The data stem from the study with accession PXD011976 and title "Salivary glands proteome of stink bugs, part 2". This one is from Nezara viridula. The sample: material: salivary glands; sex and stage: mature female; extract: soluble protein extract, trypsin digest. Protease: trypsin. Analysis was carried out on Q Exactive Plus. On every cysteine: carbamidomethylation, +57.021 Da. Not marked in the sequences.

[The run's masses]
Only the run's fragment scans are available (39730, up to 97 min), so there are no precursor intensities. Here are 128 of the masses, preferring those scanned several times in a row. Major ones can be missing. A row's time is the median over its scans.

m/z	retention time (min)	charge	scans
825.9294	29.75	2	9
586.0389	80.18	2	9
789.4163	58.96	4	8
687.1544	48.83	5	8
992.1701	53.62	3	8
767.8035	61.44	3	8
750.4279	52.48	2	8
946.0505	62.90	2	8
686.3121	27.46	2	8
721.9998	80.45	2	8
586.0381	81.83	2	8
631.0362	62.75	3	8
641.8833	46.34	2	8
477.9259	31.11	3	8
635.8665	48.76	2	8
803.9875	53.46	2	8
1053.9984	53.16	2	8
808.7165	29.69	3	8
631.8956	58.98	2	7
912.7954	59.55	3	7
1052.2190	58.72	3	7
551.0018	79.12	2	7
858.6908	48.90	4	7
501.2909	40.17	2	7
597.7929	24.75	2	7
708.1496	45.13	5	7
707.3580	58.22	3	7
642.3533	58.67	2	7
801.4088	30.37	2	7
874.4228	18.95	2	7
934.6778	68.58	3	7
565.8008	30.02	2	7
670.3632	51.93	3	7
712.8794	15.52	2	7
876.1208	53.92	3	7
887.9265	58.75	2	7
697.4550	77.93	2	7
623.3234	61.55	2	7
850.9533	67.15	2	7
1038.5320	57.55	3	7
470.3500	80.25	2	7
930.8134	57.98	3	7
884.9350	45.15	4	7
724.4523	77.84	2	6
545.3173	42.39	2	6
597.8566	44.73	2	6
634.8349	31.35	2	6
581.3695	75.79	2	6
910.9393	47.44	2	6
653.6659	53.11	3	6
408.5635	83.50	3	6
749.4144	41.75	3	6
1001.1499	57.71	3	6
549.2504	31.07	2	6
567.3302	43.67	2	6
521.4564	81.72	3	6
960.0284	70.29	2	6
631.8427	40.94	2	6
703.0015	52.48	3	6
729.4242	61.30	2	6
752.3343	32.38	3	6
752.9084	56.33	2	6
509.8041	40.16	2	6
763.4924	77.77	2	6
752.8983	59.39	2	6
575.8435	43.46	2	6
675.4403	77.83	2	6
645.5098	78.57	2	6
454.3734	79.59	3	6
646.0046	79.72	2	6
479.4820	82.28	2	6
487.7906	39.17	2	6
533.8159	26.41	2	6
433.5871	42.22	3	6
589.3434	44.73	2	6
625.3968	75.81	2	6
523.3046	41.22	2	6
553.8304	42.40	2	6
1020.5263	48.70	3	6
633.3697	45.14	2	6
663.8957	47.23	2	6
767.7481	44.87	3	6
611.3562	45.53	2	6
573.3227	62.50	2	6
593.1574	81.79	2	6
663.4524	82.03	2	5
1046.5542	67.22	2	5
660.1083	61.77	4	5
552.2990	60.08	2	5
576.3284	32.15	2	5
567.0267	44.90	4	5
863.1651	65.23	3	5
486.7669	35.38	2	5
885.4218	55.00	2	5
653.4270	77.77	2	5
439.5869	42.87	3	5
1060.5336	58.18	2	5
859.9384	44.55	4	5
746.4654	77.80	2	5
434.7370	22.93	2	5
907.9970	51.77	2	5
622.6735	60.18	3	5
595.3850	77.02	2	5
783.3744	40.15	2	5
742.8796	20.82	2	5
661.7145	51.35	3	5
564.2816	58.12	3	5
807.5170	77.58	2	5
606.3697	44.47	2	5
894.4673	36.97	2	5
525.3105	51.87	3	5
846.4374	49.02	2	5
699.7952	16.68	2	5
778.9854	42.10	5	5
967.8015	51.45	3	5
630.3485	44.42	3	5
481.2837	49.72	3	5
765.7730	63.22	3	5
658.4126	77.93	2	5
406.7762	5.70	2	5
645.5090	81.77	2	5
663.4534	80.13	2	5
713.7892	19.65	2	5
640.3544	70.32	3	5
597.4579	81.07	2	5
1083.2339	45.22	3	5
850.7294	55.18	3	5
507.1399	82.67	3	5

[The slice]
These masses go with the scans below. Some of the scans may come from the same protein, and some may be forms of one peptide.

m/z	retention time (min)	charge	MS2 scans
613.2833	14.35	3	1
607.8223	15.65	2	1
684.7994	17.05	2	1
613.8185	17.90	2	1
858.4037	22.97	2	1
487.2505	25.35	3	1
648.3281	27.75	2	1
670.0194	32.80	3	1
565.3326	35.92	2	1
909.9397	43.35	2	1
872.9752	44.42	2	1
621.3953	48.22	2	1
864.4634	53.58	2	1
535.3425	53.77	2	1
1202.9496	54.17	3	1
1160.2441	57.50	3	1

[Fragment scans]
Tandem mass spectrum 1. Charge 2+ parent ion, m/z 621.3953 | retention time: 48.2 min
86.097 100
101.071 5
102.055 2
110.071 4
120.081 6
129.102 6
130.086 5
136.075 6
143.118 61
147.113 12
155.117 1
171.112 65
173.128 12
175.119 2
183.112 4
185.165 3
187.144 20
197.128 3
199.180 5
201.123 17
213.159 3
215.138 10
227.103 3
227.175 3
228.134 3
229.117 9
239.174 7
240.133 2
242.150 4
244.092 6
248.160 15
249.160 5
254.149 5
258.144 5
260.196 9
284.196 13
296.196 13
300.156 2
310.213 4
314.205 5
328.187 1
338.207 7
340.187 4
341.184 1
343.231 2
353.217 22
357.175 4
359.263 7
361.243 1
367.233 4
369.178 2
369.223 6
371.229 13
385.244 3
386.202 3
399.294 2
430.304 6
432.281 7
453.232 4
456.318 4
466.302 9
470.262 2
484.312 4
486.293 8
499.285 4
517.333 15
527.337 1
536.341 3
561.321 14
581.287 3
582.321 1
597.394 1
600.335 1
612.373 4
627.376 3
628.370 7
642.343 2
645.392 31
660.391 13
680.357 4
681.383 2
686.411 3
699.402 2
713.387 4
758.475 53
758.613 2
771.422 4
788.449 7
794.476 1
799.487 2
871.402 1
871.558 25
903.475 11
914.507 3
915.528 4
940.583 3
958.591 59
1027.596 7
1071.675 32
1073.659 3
Ranking:
1. AVLSLIQSAVLK, probability 0.99
Source protein: Apolipophorin (NEZAVI_LOCUS2652, A0A9P0E3J0)
Interpreted peaks: 86.10 [imm(L/I)], 101.07 [imm(Q)], 129.10 [y1-H2O], 130.09 [y1-NH3], 143.12 [a2], 147.11 [y1], 171.11 [b2], 173.13 [int(LS-CO)], 183.11 [int(LS-H2O)], 185.17 [int(VL-CO)], 199.18 [int(LI-CO)], 201.12 [int(LS)], 213.16 [int(VL)], 227.18 [int(LI)], 240.13 [int(SAV-H2O)], 242.15 [int(IQ)], 258.14 [int(SAV)], 260.20 [y2], 284.20 [b3], 296.20 [int(LSL-H2O)], 314.21 [int(LSL)], 343.23 [a4], 353.22 [b4-H2O], 359.26 [y3], 371.23 [b4], 386.20 [int(QSAV)], 430.30 [y4], 456.32 [a5], 466.30 [b5-H2O], 484.31 [b5], 517.33 [y5], 527.34 [y10-H2O 2+], 536.34 [y10 2+], 597.39 [b6], 627.38 [y6-H2O], 628.37 [y6-NH3], 645.39 [y6], 758.48 [y7], 794.48 [b8-H2O], 871.56 [y8], 940.58 [y9-H2O], 958.59 [y9], 1071.68 [y10]

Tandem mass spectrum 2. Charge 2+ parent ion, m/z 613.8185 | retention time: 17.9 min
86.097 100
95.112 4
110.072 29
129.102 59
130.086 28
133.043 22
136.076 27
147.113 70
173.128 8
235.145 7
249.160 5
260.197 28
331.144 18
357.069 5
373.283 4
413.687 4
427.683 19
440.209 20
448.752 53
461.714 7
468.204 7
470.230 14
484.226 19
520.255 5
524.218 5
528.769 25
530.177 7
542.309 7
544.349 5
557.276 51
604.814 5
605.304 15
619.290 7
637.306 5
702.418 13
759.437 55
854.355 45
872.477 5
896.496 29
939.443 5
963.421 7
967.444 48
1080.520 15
Ranking:
1. IGCHGSAGNLLK, probability 0.99
Source protein: Apolipophorin (NEZAVI_LOCUS2652, A0A9P0E3J0)
Interpreted peaks: 86.10 [imm(L/I)], 110.07 [imm(H)], 129.10 [y1-H2O], 130.09 [y1-NH3], 133.04 [imm(C(cam))], 147.11 [y1], 260.20 [y2], 331.14 [b3], 373.28 [y3], 427.68 [b9 2+], 440.21 [a4], 448.75 [y9 2+], 468.20 [b4], 484.23 [b10 2+], 520.26 [y10-NH3 2+], 528.77 [y10 2+], 544.35 [y5], 557.28 [y11 2+], 604.81 [precursor-H2O 2+], 605.30 [precursor-NH3 2+], 702.42 [y7], 759.44 [y8], 854.36 [b9], 896.50 [y9], 939.44 [a10], 967.44 [b10], 1080.52 [b11]

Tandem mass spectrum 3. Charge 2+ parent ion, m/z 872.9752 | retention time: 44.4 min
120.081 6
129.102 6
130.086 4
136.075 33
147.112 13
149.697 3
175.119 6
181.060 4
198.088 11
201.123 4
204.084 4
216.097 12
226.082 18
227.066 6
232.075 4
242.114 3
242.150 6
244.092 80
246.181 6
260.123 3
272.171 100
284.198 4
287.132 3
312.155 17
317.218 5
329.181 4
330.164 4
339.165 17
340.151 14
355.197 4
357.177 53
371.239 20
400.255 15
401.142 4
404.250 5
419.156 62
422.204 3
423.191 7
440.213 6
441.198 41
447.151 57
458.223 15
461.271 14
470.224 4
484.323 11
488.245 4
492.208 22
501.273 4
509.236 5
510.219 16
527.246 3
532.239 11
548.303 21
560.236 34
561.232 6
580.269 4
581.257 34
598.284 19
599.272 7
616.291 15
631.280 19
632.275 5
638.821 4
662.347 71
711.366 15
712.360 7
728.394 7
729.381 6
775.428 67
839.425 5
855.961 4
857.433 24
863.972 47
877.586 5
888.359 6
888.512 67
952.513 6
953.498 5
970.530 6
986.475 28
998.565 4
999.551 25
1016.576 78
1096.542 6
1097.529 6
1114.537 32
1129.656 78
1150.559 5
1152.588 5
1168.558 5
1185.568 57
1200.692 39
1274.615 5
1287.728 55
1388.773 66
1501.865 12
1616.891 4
Ranking:
1. QDITSALQLINSGSAVK, probability 0.99
Source protein: Apolipophorin (NEZAVI_LOCUS2652, A0A9P0E3J0)
Interpreted peaks: 129.10 [y1-H2O], 130.09 [y1-NH3], 147.11 [y1], 216.10 [a2], 226.08 [b2-H2O], 227.07 [b2-NH3], 242.11 [int(TSA-H2O)], 242.15 [int(LQ)], 244.09 [b2], 246.18 [y2], 260.12 [int(TSA)], 312.16 [int(DIT-H2O)], 317.22 [y3], 329.18 [a3], 330.16 [int(DIT)], 339.17 [b3-H2O], 340.15 [b3-NH3], 357.18 [b3], 404.25 [y4], 440.21 [b4-H2O], 441.20 [b4-NH3], 458.22 [b4], 461.27 [y5], 527.25 [b5-H2O], 548.30 [y6], 598.28 [b6-H2O], 599.27 [b6-NH3], 616.29 [b6], 662.35 [y7], 711.37 [b7-H2O], 712.36 [b7-NH3], 729.38 [b7], 775.43 [y8], 839.43 [b8-H2O], 857.43 [b8], 863.97 [precursor-H2O 2+], 888.51 [y9], 952.51 [b9-H2O], 953.50 [b9-NH3], 970.53 [b9], 998.57 [y10-H2O], 999.55 [y10-NH3], 1016.58 [y10], 1129.66 [y11], 1200.69 [y12], 1287.73 [y13], 1388.77 [y14], 1501.87 [y15], 1616.89 [y16]

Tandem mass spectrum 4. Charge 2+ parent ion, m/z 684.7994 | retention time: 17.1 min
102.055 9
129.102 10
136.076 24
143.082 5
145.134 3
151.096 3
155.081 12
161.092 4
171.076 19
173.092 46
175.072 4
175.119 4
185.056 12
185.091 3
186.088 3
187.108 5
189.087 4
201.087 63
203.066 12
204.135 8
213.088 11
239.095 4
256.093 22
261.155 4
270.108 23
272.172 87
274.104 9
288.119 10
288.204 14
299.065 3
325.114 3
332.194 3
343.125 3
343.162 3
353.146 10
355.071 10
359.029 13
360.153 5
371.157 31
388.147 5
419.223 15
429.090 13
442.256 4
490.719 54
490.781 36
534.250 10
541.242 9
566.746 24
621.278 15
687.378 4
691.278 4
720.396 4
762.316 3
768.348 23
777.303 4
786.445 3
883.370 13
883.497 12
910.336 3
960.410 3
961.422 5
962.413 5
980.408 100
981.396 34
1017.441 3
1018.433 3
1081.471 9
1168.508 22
Ranking:
1. AESTPDFSDSQGK, probability 0.99
Source protein: PCI domain-containing protein (NEZAVI_LOCUS8331, A0A9P0HB69)
Interpreted peaks: 102.06 [imm(E)], 129.10 [y1-H2O], 173.09 [a2], 187.11 [y2-NH3], 201.09 [b2], 204.14 [y2], 270.11 [b3-H2O], 288.12 [b3], 332.19 [y3], 360.15 [int(PDF)], 371.16 [b4-H2O], 388.15 [int(DSQG)], 419.22 [y4], 490.72 [y9 2+], 534.25 [y5], 541.24 [y10 2+], 621.28 [y6], 768.35 [y7], 883.37 [y8], 962.41 [y9-H2O], 1081.47 [y10], 1168.51 [y11]

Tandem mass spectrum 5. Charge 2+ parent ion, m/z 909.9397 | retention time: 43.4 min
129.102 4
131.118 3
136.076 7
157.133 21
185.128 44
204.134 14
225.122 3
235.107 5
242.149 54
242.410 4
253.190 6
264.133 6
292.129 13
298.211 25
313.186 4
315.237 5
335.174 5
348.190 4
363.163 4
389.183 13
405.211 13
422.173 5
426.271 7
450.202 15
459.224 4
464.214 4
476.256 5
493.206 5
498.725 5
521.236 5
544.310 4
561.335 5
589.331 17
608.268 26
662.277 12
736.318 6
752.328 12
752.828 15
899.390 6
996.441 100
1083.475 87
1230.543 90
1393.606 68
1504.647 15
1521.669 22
Ranking:
1. ALIQYFSPYQSADMGK, probability 0.99
Source protein: PCI domain-containing protein (NEZAVI_LOCUS8331, A0A9P0HB69)
Interpreted peaks: 129.10 [y1-H2O], 136.08 [imm(Y)], 157.13 [a2], 185.13 [b2], 204.13 [y2], 235.11 [int(FS)], 242.15 [int(IQ)], 264.13 [int(QY-CO)], 292.13 [int(QY)], 298.21 [b3], 335.17 [y3], 389.18 [int(PYQ)], 405.21 [int(IQY)], 426.27 [b4], 450.20 [y4], 498.73 [y9 2+], 521.24 [y5], 561.34 [a5], 589.33 [b5], 608.27 [y6], 662.28 [int(PYQSAD)], 736.32 [y7], 752.33 [y13-H2O 2+], 752.83 [y13-NH3 2+], 899.39 [y8], 996.44 [y9], 1083.48 [y10], 1230.54 [y11], 1393.61 [y12], 1504.65 [y13-NH3], 1521.67 [y13]

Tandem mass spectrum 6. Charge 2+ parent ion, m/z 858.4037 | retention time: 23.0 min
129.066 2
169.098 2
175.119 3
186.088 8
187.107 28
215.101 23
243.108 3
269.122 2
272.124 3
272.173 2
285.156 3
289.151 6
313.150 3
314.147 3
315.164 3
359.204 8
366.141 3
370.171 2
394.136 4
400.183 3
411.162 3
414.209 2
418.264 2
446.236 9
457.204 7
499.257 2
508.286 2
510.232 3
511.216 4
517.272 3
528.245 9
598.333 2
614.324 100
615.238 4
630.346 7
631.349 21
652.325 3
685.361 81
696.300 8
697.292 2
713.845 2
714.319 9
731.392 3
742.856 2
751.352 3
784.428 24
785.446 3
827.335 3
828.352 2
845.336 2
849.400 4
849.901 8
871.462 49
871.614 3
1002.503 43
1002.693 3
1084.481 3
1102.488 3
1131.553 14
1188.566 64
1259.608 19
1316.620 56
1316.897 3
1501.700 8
Ranking:
1. DVGQGAGEMSVAPASSRP, probability 0.99
Source protein: PCI domain-containing protein (NEZAVI_LOCUS8331, A0A9P0HB69)
Interpreted peaks: 129.07 [int(GA)], 169.10 [int(AP)], 186.09 [int(GQ)], 187.11 [a2], 215.10 [b2], 243.11 [int(GQG)], 272.12 [b3], 272.17 [y2], 285.16 [int(VGQ)], 314.15 [int(GQGA)], 359.20 [y3], 400.18 [b4], 446.24 [y4], 457.20 [b5], 499.26 [y5-H2O], 510.23 [b6-H2O], 511.22 [b6-NH3], 517.27 [y5], 528.25 [b6], 614.32 [y6], 685.36 [y7], 696.30 [b8-H2O], 697.29 [b8-NH3], 713.85 [y15-H2O 2+], 714.32 [b8], 742.86 [y16-NH3 2+], 751.35 [y16 2+], 784.43 [y8], 827.34 [b9-H2O], 845.34 [b9], 849.40 [precursor-H2O 2+], 849.90 [precursor-NH3 2+], 871.46 [y9], 1002.50 [y10], 1084.48 [b12-H2O], 1102.49 [b12], 1131.55 [y11], 1188.57 [y12], 1259.61 [y13], 1316.62 [y14], 1501.70 [y16]

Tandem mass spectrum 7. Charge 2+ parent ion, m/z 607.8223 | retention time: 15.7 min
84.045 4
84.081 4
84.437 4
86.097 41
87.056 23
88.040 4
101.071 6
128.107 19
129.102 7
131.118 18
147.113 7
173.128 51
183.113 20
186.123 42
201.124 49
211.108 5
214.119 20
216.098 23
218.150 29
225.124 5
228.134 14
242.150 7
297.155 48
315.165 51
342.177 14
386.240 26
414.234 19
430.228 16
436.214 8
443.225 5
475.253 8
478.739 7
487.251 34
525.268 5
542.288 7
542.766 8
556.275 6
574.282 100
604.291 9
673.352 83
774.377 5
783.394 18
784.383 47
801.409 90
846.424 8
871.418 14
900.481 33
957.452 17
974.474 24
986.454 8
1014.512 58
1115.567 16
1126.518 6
Ranking:
1. VTNVQVSGPDAK, probability 0.99
Source protein: Apolipophorin (NEZAVI_LOCUS2652, A0A9P0E3J0)
Interpreted peaks: 84.05 [imm(Q-NH3)], 84.08 [imm(K-NH3)], 87.06 [imm(N)], 88.04 [imm(D)], 101.07 [imm(Q)], 129.10 [y1-H2O], 147.11 [y1], 173.13 [a2], 183.11 [b2-H2O], 186.12 [int(NV-CO)], 201.12 [b2], 214.12 [int(NV)], 216.10 [int(TN)], 218.15 [y2], 228.13 [int(VQ)], 297.16 [b3-H2O], 315.17 [b3], 342.18 [int(NVQ)], 386.24 [a4], 414.23 [b4], 430.23 [y4], 443.23 [int(TNVQ)], 487.25 [y5], 525.27 [b5-NH3], 542.29 [b5], 556.28 [y6-H2O], 574.28 [y6], 673.35 [y7], 783.39 [y8-H2O], 784.38 [y8-NH3], 801.41 [y8], 900.48 [y9], 1014.51 [y10], 1115.57 [y11]

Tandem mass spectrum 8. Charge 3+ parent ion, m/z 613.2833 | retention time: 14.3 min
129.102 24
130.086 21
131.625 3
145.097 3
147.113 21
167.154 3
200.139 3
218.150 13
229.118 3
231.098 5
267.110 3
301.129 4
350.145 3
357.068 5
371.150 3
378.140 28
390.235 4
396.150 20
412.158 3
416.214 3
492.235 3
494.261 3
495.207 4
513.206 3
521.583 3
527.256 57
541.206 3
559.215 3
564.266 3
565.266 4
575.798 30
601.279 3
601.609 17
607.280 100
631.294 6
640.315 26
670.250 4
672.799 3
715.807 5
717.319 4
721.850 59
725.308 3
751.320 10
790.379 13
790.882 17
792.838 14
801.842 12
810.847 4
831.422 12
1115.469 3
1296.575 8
Ranking:
1. EEHYEYRPGASEATAK, probability 0.99
Source protein: Apolipophorin (NEZAVI_LOCUS2652, A0A9P0E3J0)
Interpreted peaks: 129.10 [y1-H2O], 130.09 [y1-NH3], 147.11 [y1], 200.14 [y2-H2O], 218.15 [y2], 231.10 [a2], 267.11 [int(EH)], 301.13 [int(HY)], 378.14 [b3-H2O], 390.24 [y4], 396.15 [b3], 416.21 [y9 2+], 494.26 [y10 2+], 495.21 [b7-H2O 2+], 527.26 [y14 3+], 541.21 [b4-H2O], 559.22 [b4], 575.80 [y11 2+], 607.28 [precursor-H2O 3+], 640.32 [y12 2+], 670.25 [b5-H2O], 715.81 [b12-H2O 2+], 721.85 [y13 2+], 751.32 [b13-H2O 2+], 790.38 [y14 2+], 790.88 [y14 2+ iso1], 801.84 [b14-H2O 2+], 810.85 [b14 2+], 831.42 [y9]

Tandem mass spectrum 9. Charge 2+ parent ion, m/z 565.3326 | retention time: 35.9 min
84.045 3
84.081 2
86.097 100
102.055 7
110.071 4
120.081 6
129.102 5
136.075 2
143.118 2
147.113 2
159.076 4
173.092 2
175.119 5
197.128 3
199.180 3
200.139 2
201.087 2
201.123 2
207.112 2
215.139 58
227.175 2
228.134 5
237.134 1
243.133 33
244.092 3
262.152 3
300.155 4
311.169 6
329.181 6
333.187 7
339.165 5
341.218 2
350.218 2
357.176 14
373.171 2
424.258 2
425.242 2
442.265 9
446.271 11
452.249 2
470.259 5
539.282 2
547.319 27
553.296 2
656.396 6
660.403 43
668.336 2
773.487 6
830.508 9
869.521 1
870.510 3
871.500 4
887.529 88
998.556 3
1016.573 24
Ranking:
1. IEGGILTLASR, probability 0.99
Source protein: Apolipophorin (NEZAVI_LOCUS2652, A0A9P0E3J0)
Interpreted peaks: 84.05 [imm(E-H2O)], 86.10 [imm(L/I)], 102.06 [imm(E)], 159.08 [int(AS)], 175.12 [y1], 199.18 [int(IL-CO)], 215.14 [a2], 227.18 [int(IL)], 228.13 [int(GGI)], 243.13 [b2], 244.09 [int(EGG)], 262.15 [y2], 300.16 [b3], 329.18 [a4], 333.19 [y3], 339.17 [b4-H2O], 341.22 [int(GGIL)], 357.18 [b4], 442.27 [a5], 446.27 [y4], 452.25 [b5-H2O], 470.26 [b5], 547.32 [y5], 660.40 [y6], 773.49 [y7], 830.51 [y8], 869.52 [y9-H2O], 870.51 [y9-NH3], 887.53 [y9], 998.56 [y10-H2O], 1016.57 [y10]

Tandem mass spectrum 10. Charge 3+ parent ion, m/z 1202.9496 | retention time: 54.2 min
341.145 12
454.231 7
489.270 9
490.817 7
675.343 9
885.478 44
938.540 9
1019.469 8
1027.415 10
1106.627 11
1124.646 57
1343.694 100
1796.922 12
Ranking:
1. KLQQAVGNVSVPDVAGSCPQDIPVFDPLWVENK, probability 0.60
Source protein: PCI domain-containing protein (NEZAVI_LOCUS8331, A0A9P0HB69), if the peptide is right
Interpreted peaks: 341.15 [int(PQD)], 454.23 [int(PQDI)], 489.27 [y4], 675.34 [y5], 885.48 [y7], 938.54 [b9], 1106.63 [b11-H2O], 1124.65 [b11], 1343.69 [y11], 1796.92 [y15]

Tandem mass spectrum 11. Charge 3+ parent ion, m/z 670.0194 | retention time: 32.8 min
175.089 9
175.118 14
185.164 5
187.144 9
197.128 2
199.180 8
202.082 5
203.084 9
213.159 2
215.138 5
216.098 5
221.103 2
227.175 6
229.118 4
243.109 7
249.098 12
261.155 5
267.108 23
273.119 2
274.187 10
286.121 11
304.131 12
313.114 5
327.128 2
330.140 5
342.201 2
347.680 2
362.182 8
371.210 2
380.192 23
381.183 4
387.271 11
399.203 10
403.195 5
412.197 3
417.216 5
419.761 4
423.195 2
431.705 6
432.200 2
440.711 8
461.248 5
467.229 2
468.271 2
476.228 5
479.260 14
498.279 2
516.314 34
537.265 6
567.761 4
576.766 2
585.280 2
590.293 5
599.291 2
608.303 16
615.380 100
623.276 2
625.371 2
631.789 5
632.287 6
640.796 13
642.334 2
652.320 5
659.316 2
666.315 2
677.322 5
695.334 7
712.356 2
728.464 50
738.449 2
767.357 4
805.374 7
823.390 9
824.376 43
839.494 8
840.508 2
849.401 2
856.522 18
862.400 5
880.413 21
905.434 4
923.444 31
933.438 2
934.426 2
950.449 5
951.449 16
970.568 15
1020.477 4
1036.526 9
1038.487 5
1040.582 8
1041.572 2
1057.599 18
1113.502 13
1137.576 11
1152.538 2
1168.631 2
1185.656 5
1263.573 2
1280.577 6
Ranking:
1. EHIVESQGASNQIVELVR, probability 0.99
Source protein: Apolipophorin (NEZAVI_LOCUS2652, A0A9P0E3J0)
Interpreted peaks: 175.12 [y1], 185.16 [int(IV-CO)], 202.08 [int(SN)], 213.16 [int(IV)], 216.10 [int(SQ)], 229.12 [int(VE)], 243.11 [int(NQ)], 249.10 [b2-H2O], 267.11 [b2], 273.12 [int(SQG)], 274.19 [y2], 330.14 [int(SNQ)], 342.20 [int(IVE)], 362.18 [b3-H2O], 380.19 [b3], 387.27 [y3], 403.20 [b7-H2O 2+], 412.20 [b7 2+], 419.76 [y7-H2O 2+], 431.71 [b8-H2O 2+], 432.20 [b8-NH3 2+], 440.71 [b8 2+], 461.25 [b4-H2O], 467.23 [b9-H2O 2+], 476.23 [b9 2+], 479.26 [b4], 516.31 [y4], 567.76 [b11-H2O 2+], 576.77 [b11 2+], 590.29 [b5-H2O], 608.30 [b5], 615.38 [y5], 631.79 [b12-H2O 2+], 632.29 [b12-NH3 2+], 640.80 [b12 2+], 677.32 [b6-H2O], 695.33 [b6], 728.46 [y6], 823.39 [b7], 839.49 [y7-NH3], 856.52 [y7], 862.40 [b8-H2O], 880.41 [b8], 933.44 [b9-H2O], 934.43 [b9-NH3], 951.45 [b9], 970.57 [y8], 1020.48 [b10-H2O], 1038.49 [b10], 1057.60 [y9], 1168.63 [y11-NH3], 1185.66 [y11], 1280.58 [b12]

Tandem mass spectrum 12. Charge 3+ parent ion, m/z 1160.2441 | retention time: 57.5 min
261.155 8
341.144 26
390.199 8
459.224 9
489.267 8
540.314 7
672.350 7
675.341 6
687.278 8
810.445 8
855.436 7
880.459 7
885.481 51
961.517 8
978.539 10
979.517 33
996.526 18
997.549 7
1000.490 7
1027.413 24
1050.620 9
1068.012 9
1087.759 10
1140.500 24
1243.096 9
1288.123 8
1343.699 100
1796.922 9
Ranking:
1. LQQAVGNVSVPDVAGSCPQDIPVFDPLWVENK, probability 0.90
Source protein: PCI domain-containing protein (NEZAVI_LOCUS8331, A0A9P0HB69)
Interpreted peaks: 261.16 [y2], 341.14 [int(PQD)], 390.20 [y3], 459.22 [int(PVFD)], 489.27 [y4], 540.31 [b5], 672.35 [y11 2+], 675.34 [y5], 810.45 [b8], 880.46 [b9-NH3], 885.48 [y7], 978.54 [b10-H2O], 979.52 [b10-NH3], 1343.70 [y11], 1796.92 [y15]

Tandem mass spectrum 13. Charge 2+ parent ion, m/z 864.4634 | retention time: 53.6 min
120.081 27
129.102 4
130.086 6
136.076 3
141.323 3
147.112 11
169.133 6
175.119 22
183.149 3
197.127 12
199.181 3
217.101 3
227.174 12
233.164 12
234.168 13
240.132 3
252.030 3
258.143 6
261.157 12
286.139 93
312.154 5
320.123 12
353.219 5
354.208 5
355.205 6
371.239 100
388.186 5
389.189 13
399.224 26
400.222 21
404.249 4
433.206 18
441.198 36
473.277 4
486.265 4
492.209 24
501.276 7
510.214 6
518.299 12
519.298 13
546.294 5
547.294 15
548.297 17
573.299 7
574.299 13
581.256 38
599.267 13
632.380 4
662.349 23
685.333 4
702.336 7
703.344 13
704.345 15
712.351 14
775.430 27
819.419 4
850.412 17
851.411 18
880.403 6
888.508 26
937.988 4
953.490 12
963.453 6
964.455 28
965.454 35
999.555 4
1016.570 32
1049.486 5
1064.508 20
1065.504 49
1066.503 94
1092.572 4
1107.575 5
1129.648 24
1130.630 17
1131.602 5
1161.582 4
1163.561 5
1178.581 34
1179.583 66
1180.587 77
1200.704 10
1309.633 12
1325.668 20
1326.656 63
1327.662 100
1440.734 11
Relative to scan 3, this peptide measures about 17.02 Da lighter. Recurring here: scan 3's y4, y6, y7, y8, y9, y10, y11 and y12. Moved by the same mass: scan 3's b4 to 441.20, b6 to 599.27, b7 to 712.35, b9 to 953.49.
Ranking:
1. (-17.03)-QDITSALQLINSGSAVK, probability 0.99
Source protein: Apolipophorin (NEZAVI_LOCUS2652, A0A9P0E3J0)
Interpreted peaks: 129.10 [y1-H2O], 130.09 [y1-NH3], 147.11 [y1], 312.15 [a3], 404.25 [y4], 441.20 [b4], 510.21 [b5-H2O], 548.30 [y6], 581.26 [b6-H2O], 599.27 [b6], 662.35 [y7], 712.35 [b7], 775.43 [y8], 888.51 [y9], 953.49 [b9], 999.56 [y10-NH3], 1016.57 [y10], 1129.65 [y11], 1200.70 [y12]

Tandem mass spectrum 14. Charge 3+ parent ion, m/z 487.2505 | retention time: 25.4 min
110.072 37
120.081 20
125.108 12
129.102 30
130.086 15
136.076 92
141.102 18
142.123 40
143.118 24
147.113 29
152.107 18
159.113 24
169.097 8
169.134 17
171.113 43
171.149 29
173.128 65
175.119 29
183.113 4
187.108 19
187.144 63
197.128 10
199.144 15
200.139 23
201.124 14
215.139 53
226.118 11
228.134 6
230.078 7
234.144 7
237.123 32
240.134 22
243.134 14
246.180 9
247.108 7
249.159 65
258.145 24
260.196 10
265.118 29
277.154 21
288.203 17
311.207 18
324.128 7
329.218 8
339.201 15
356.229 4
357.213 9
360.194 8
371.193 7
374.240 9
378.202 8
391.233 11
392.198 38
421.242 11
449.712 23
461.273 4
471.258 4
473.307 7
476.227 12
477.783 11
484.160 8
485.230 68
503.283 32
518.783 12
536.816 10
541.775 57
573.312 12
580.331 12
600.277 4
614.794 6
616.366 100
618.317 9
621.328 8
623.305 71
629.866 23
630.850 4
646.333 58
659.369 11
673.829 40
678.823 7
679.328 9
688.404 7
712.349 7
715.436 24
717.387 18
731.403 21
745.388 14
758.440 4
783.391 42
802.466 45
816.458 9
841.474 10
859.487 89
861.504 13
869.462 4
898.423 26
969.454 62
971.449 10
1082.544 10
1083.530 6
Ranking:
1. LTYIADHCPTLR, probability 0.99
Source protein: PCI domain-containing protein (NEZAVI_LOCUS8331, A0A9P0HB69)
Interpreted peaks: 110.07 [imm(H)], 136.08 [imm(Y)], 175.12 [y1], 187.14 [a2], 197.13 [b2-H2O], 215.14 [b2], 288.20 [y2], 324.13 [int(ADH)], 360.19 [b3-H2O], 378.20 [b3], 392.20 [y6 2+], 449.71 [y7 2+], 476.23 [y8-H2O 2+], 484.16 [int(ADHC)], 485.23 [y8 2+], 541.78 [y9 2+], 614.79 [y10-NH3 2+], 623.31 [y10 2+], 646.33 [y5], 673.83 [y11 2+], 783.39 [y6], 898.42 [y7], 969.45 [y8], 1082.54 [y9]
Probable second peptide in the scan: LGSVLEQVK, 2+, precursor 486.79. Ions: 147.11 [y1], 171.11 [b2], 246.18 [y2], 258.15 [b3], 357.21 [b4], 374.24 [y3], 503.28 [y4], 616.37 [y5], 715.44 [y6], 802.47 [y7], 859.49 [y8]

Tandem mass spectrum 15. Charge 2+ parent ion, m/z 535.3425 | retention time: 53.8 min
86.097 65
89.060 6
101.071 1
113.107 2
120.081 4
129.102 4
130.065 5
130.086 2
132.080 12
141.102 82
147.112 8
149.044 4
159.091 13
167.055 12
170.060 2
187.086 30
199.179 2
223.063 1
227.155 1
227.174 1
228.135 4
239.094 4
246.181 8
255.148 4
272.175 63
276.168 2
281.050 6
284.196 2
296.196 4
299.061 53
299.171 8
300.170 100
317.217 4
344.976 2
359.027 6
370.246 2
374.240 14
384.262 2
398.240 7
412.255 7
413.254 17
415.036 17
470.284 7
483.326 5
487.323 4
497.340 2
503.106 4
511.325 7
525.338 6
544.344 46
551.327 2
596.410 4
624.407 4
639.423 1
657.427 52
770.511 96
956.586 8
Ranking:
1. LWLLGLGAVK, probability 0.99
Source protein: Apolipophorin (NEZAVI_LOCUS2652, A0A9P0E3J0)
Interpreted peaks: 86.10 [imm(L/I)], 129.10 [y1-H2O], 130.09 [y1-NH3], 147.11 [y1], 159.09 [imm(W)], 199.18 [int(LL-CO)], 227.17 [int(LL)], 228.14 [int(GLG)], 246.18 [y2], 272.18 [a2], 284.20 [int(LLG)], 299.17 [int(GLGA)], 300.17 [b2], 317.22 [y3], 374.24 [y4], 413.25 [b3], 470.28 [y9-NH3 2+], 487.32 [y5], 544.34 [y6], 657.43 [y7], 770.51 [y8], 956.59 [y9]

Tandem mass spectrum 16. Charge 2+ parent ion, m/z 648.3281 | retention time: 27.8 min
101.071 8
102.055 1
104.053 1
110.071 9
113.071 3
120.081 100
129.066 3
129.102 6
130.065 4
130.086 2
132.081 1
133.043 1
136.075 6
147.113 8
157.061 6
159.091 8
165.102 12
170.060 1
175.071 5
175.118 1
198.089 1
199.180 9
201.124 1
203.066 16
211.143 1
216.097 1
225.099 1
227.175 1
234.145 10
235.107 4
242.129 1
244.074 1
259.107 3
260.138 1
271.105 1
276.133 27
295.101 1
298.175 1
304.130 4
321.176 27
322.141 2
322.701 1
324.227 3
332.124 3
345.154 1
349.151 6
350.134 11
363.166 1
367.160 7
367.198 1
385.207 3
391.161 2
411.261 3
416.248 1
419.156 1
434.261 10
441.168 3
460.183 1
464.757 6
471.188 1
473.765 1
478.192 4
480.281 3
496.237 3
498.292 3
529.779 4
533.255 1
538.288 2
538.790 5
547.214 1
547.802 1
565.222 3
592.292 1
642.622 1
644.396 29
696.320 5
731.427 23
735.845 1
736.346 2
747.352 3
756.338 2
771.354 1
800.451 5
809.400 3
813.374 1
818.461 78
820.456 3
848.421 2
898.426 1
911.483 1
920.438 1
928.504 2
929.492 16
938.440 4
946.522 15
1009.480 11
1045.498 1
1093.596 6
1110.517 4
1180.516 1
Ranking:
1. SDFQSSPLLSSK, probability 0.99
Source protein: Apolipophorin (NEZAVI_LOCUS2652, A0A9P0E3J0)
Interpreted peaks: 101.07 [imm(Q)], 120.08 [imm(F)], 129.10 [y1-H2O], 130.09 [y1-NH3], 147.11 [y1], 175.07 [a2], 198.09 [int(QS-H2O)], 199.18 [int(LL-CO)], 201.12 [int(LS)], 203.07 [b2], 211.14 [int(PL)], 216.10 [int(QS)], 227.18 [int(LL)], 234.15 [y2], 276.13 [int(FQ)], 298.18 [int(SPL)], 321.18 [y3], 322.14 [a3], 322.70 [y6 2+], 324.23 [int(PLL)], 332.12 [b3-H2O], 345.15 [int(FQS-H2O)], 350.13 [b3], 363.17 [int(FQS)], 385.21 [int(SSPL)], 391.16 [int(DFQ)], 411.26 [int(SPLL)], 416.25 [y4-H2O], 434.26 [y4], 460.18 [b4-H2O], 464.76 [y9-H2O 2+], 473.77 [y9 2+], 478.19 [b4], 498.29 [int(PLLSS)], 538.29 [y10-H2O 2+], 547.21 [b5-H2O], 565.22 [b5], 644.40 [y6], 731.43 [y7], 800.45 [y8-H2O], 818.46 [y8], 928.50 [y9-H2O], 929.49 [y9-NH3], 946.52 [y9], 1093.60 [y10]

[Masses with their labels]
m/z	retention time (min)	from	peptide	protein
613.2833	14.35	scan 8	EEHYEYRPGASEATAK	Apolipophorin (A0A9P0E3J0)
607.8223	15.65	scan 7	VTNVQVSGPDAK	Apolipophorin (A0A9P0E3J0)
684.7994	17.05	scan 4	AESTPDFSDSQGK	PCI domain-containing protein (A0A9P0HB69)
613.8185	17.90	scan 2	IGCHGSAGNLLK	Apolipophorin (A0A9P0E3J0)
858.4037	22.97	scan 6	DVGQGAGEMSVAPASSRP	PCI domain-containing protein (A0A9P0HB69)
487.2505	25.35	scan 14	LTYIADHCPTLR	PCI domain-containing protein (A0A9P0HB69)
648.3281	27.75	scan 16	SDFQSSPLLSSK	Apolipophorin (A0A9P0E3J0)
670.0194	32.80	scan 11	EHIVESQGASNQIVELVR	Apolipophorin (A0A9P0E3J0)
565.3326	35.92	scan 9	IEGGILTLASR	Apolipophorin (A0A9P0E3J0)
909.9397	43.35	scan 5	ALIQYFSPYQSADMGK	PCI domain-containing protein (A0A9P0HB69)
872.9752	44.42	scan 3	QDITSALQLINSGSAVK	Apolipophorin (A0A9P0E3J0)
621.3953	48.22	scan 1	AVLSLIQSAVLK	Apolipophorin (A0A9P0E3J0)
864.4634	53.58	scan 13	(-17.03)-QDITSALQLINSGSAVK	Apolipophorin (A0A9P0E3J0)
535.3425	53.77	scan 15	LWLLGLGAVK	Apolipophorin (A0A9P0E3J0)
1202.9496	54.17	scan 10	KLQQAVGNVSVPDVAGSCPQDIPVFDPLWVENK (uncertain)	PCI domain-containing protein (A0A9P0HB69), if the peptide is right
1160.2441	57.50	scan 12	LQQAVGNVSVPDVAGSCPQDIPVFDPLWVENK	PCI domain-containing protein (A0A9P0HB69)

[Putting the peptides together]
- Scans 1, 2, 3, 7, 8, 9, 11, 13, 15 and 16: 9 peptides of Apolipophorin (NEZAVI_LOCUS2652, A0A9P0E3J0). These scans cover residues 29-40, 89-100, 141-152, 211-222, 229-255, 287-304, 333-349 and 390-399 of its 3345 residues.
- Scans 4, 5, 6, 12 and 14: 5 peptides of PCI domain-containing protein (NEZAVI_LOCUS8331, A0A9P0HB69). These scans cover residues 61-72, 99-130, 221-233, 367-382 and 466-483 of its 483 residues. Scan 10 may belong here too.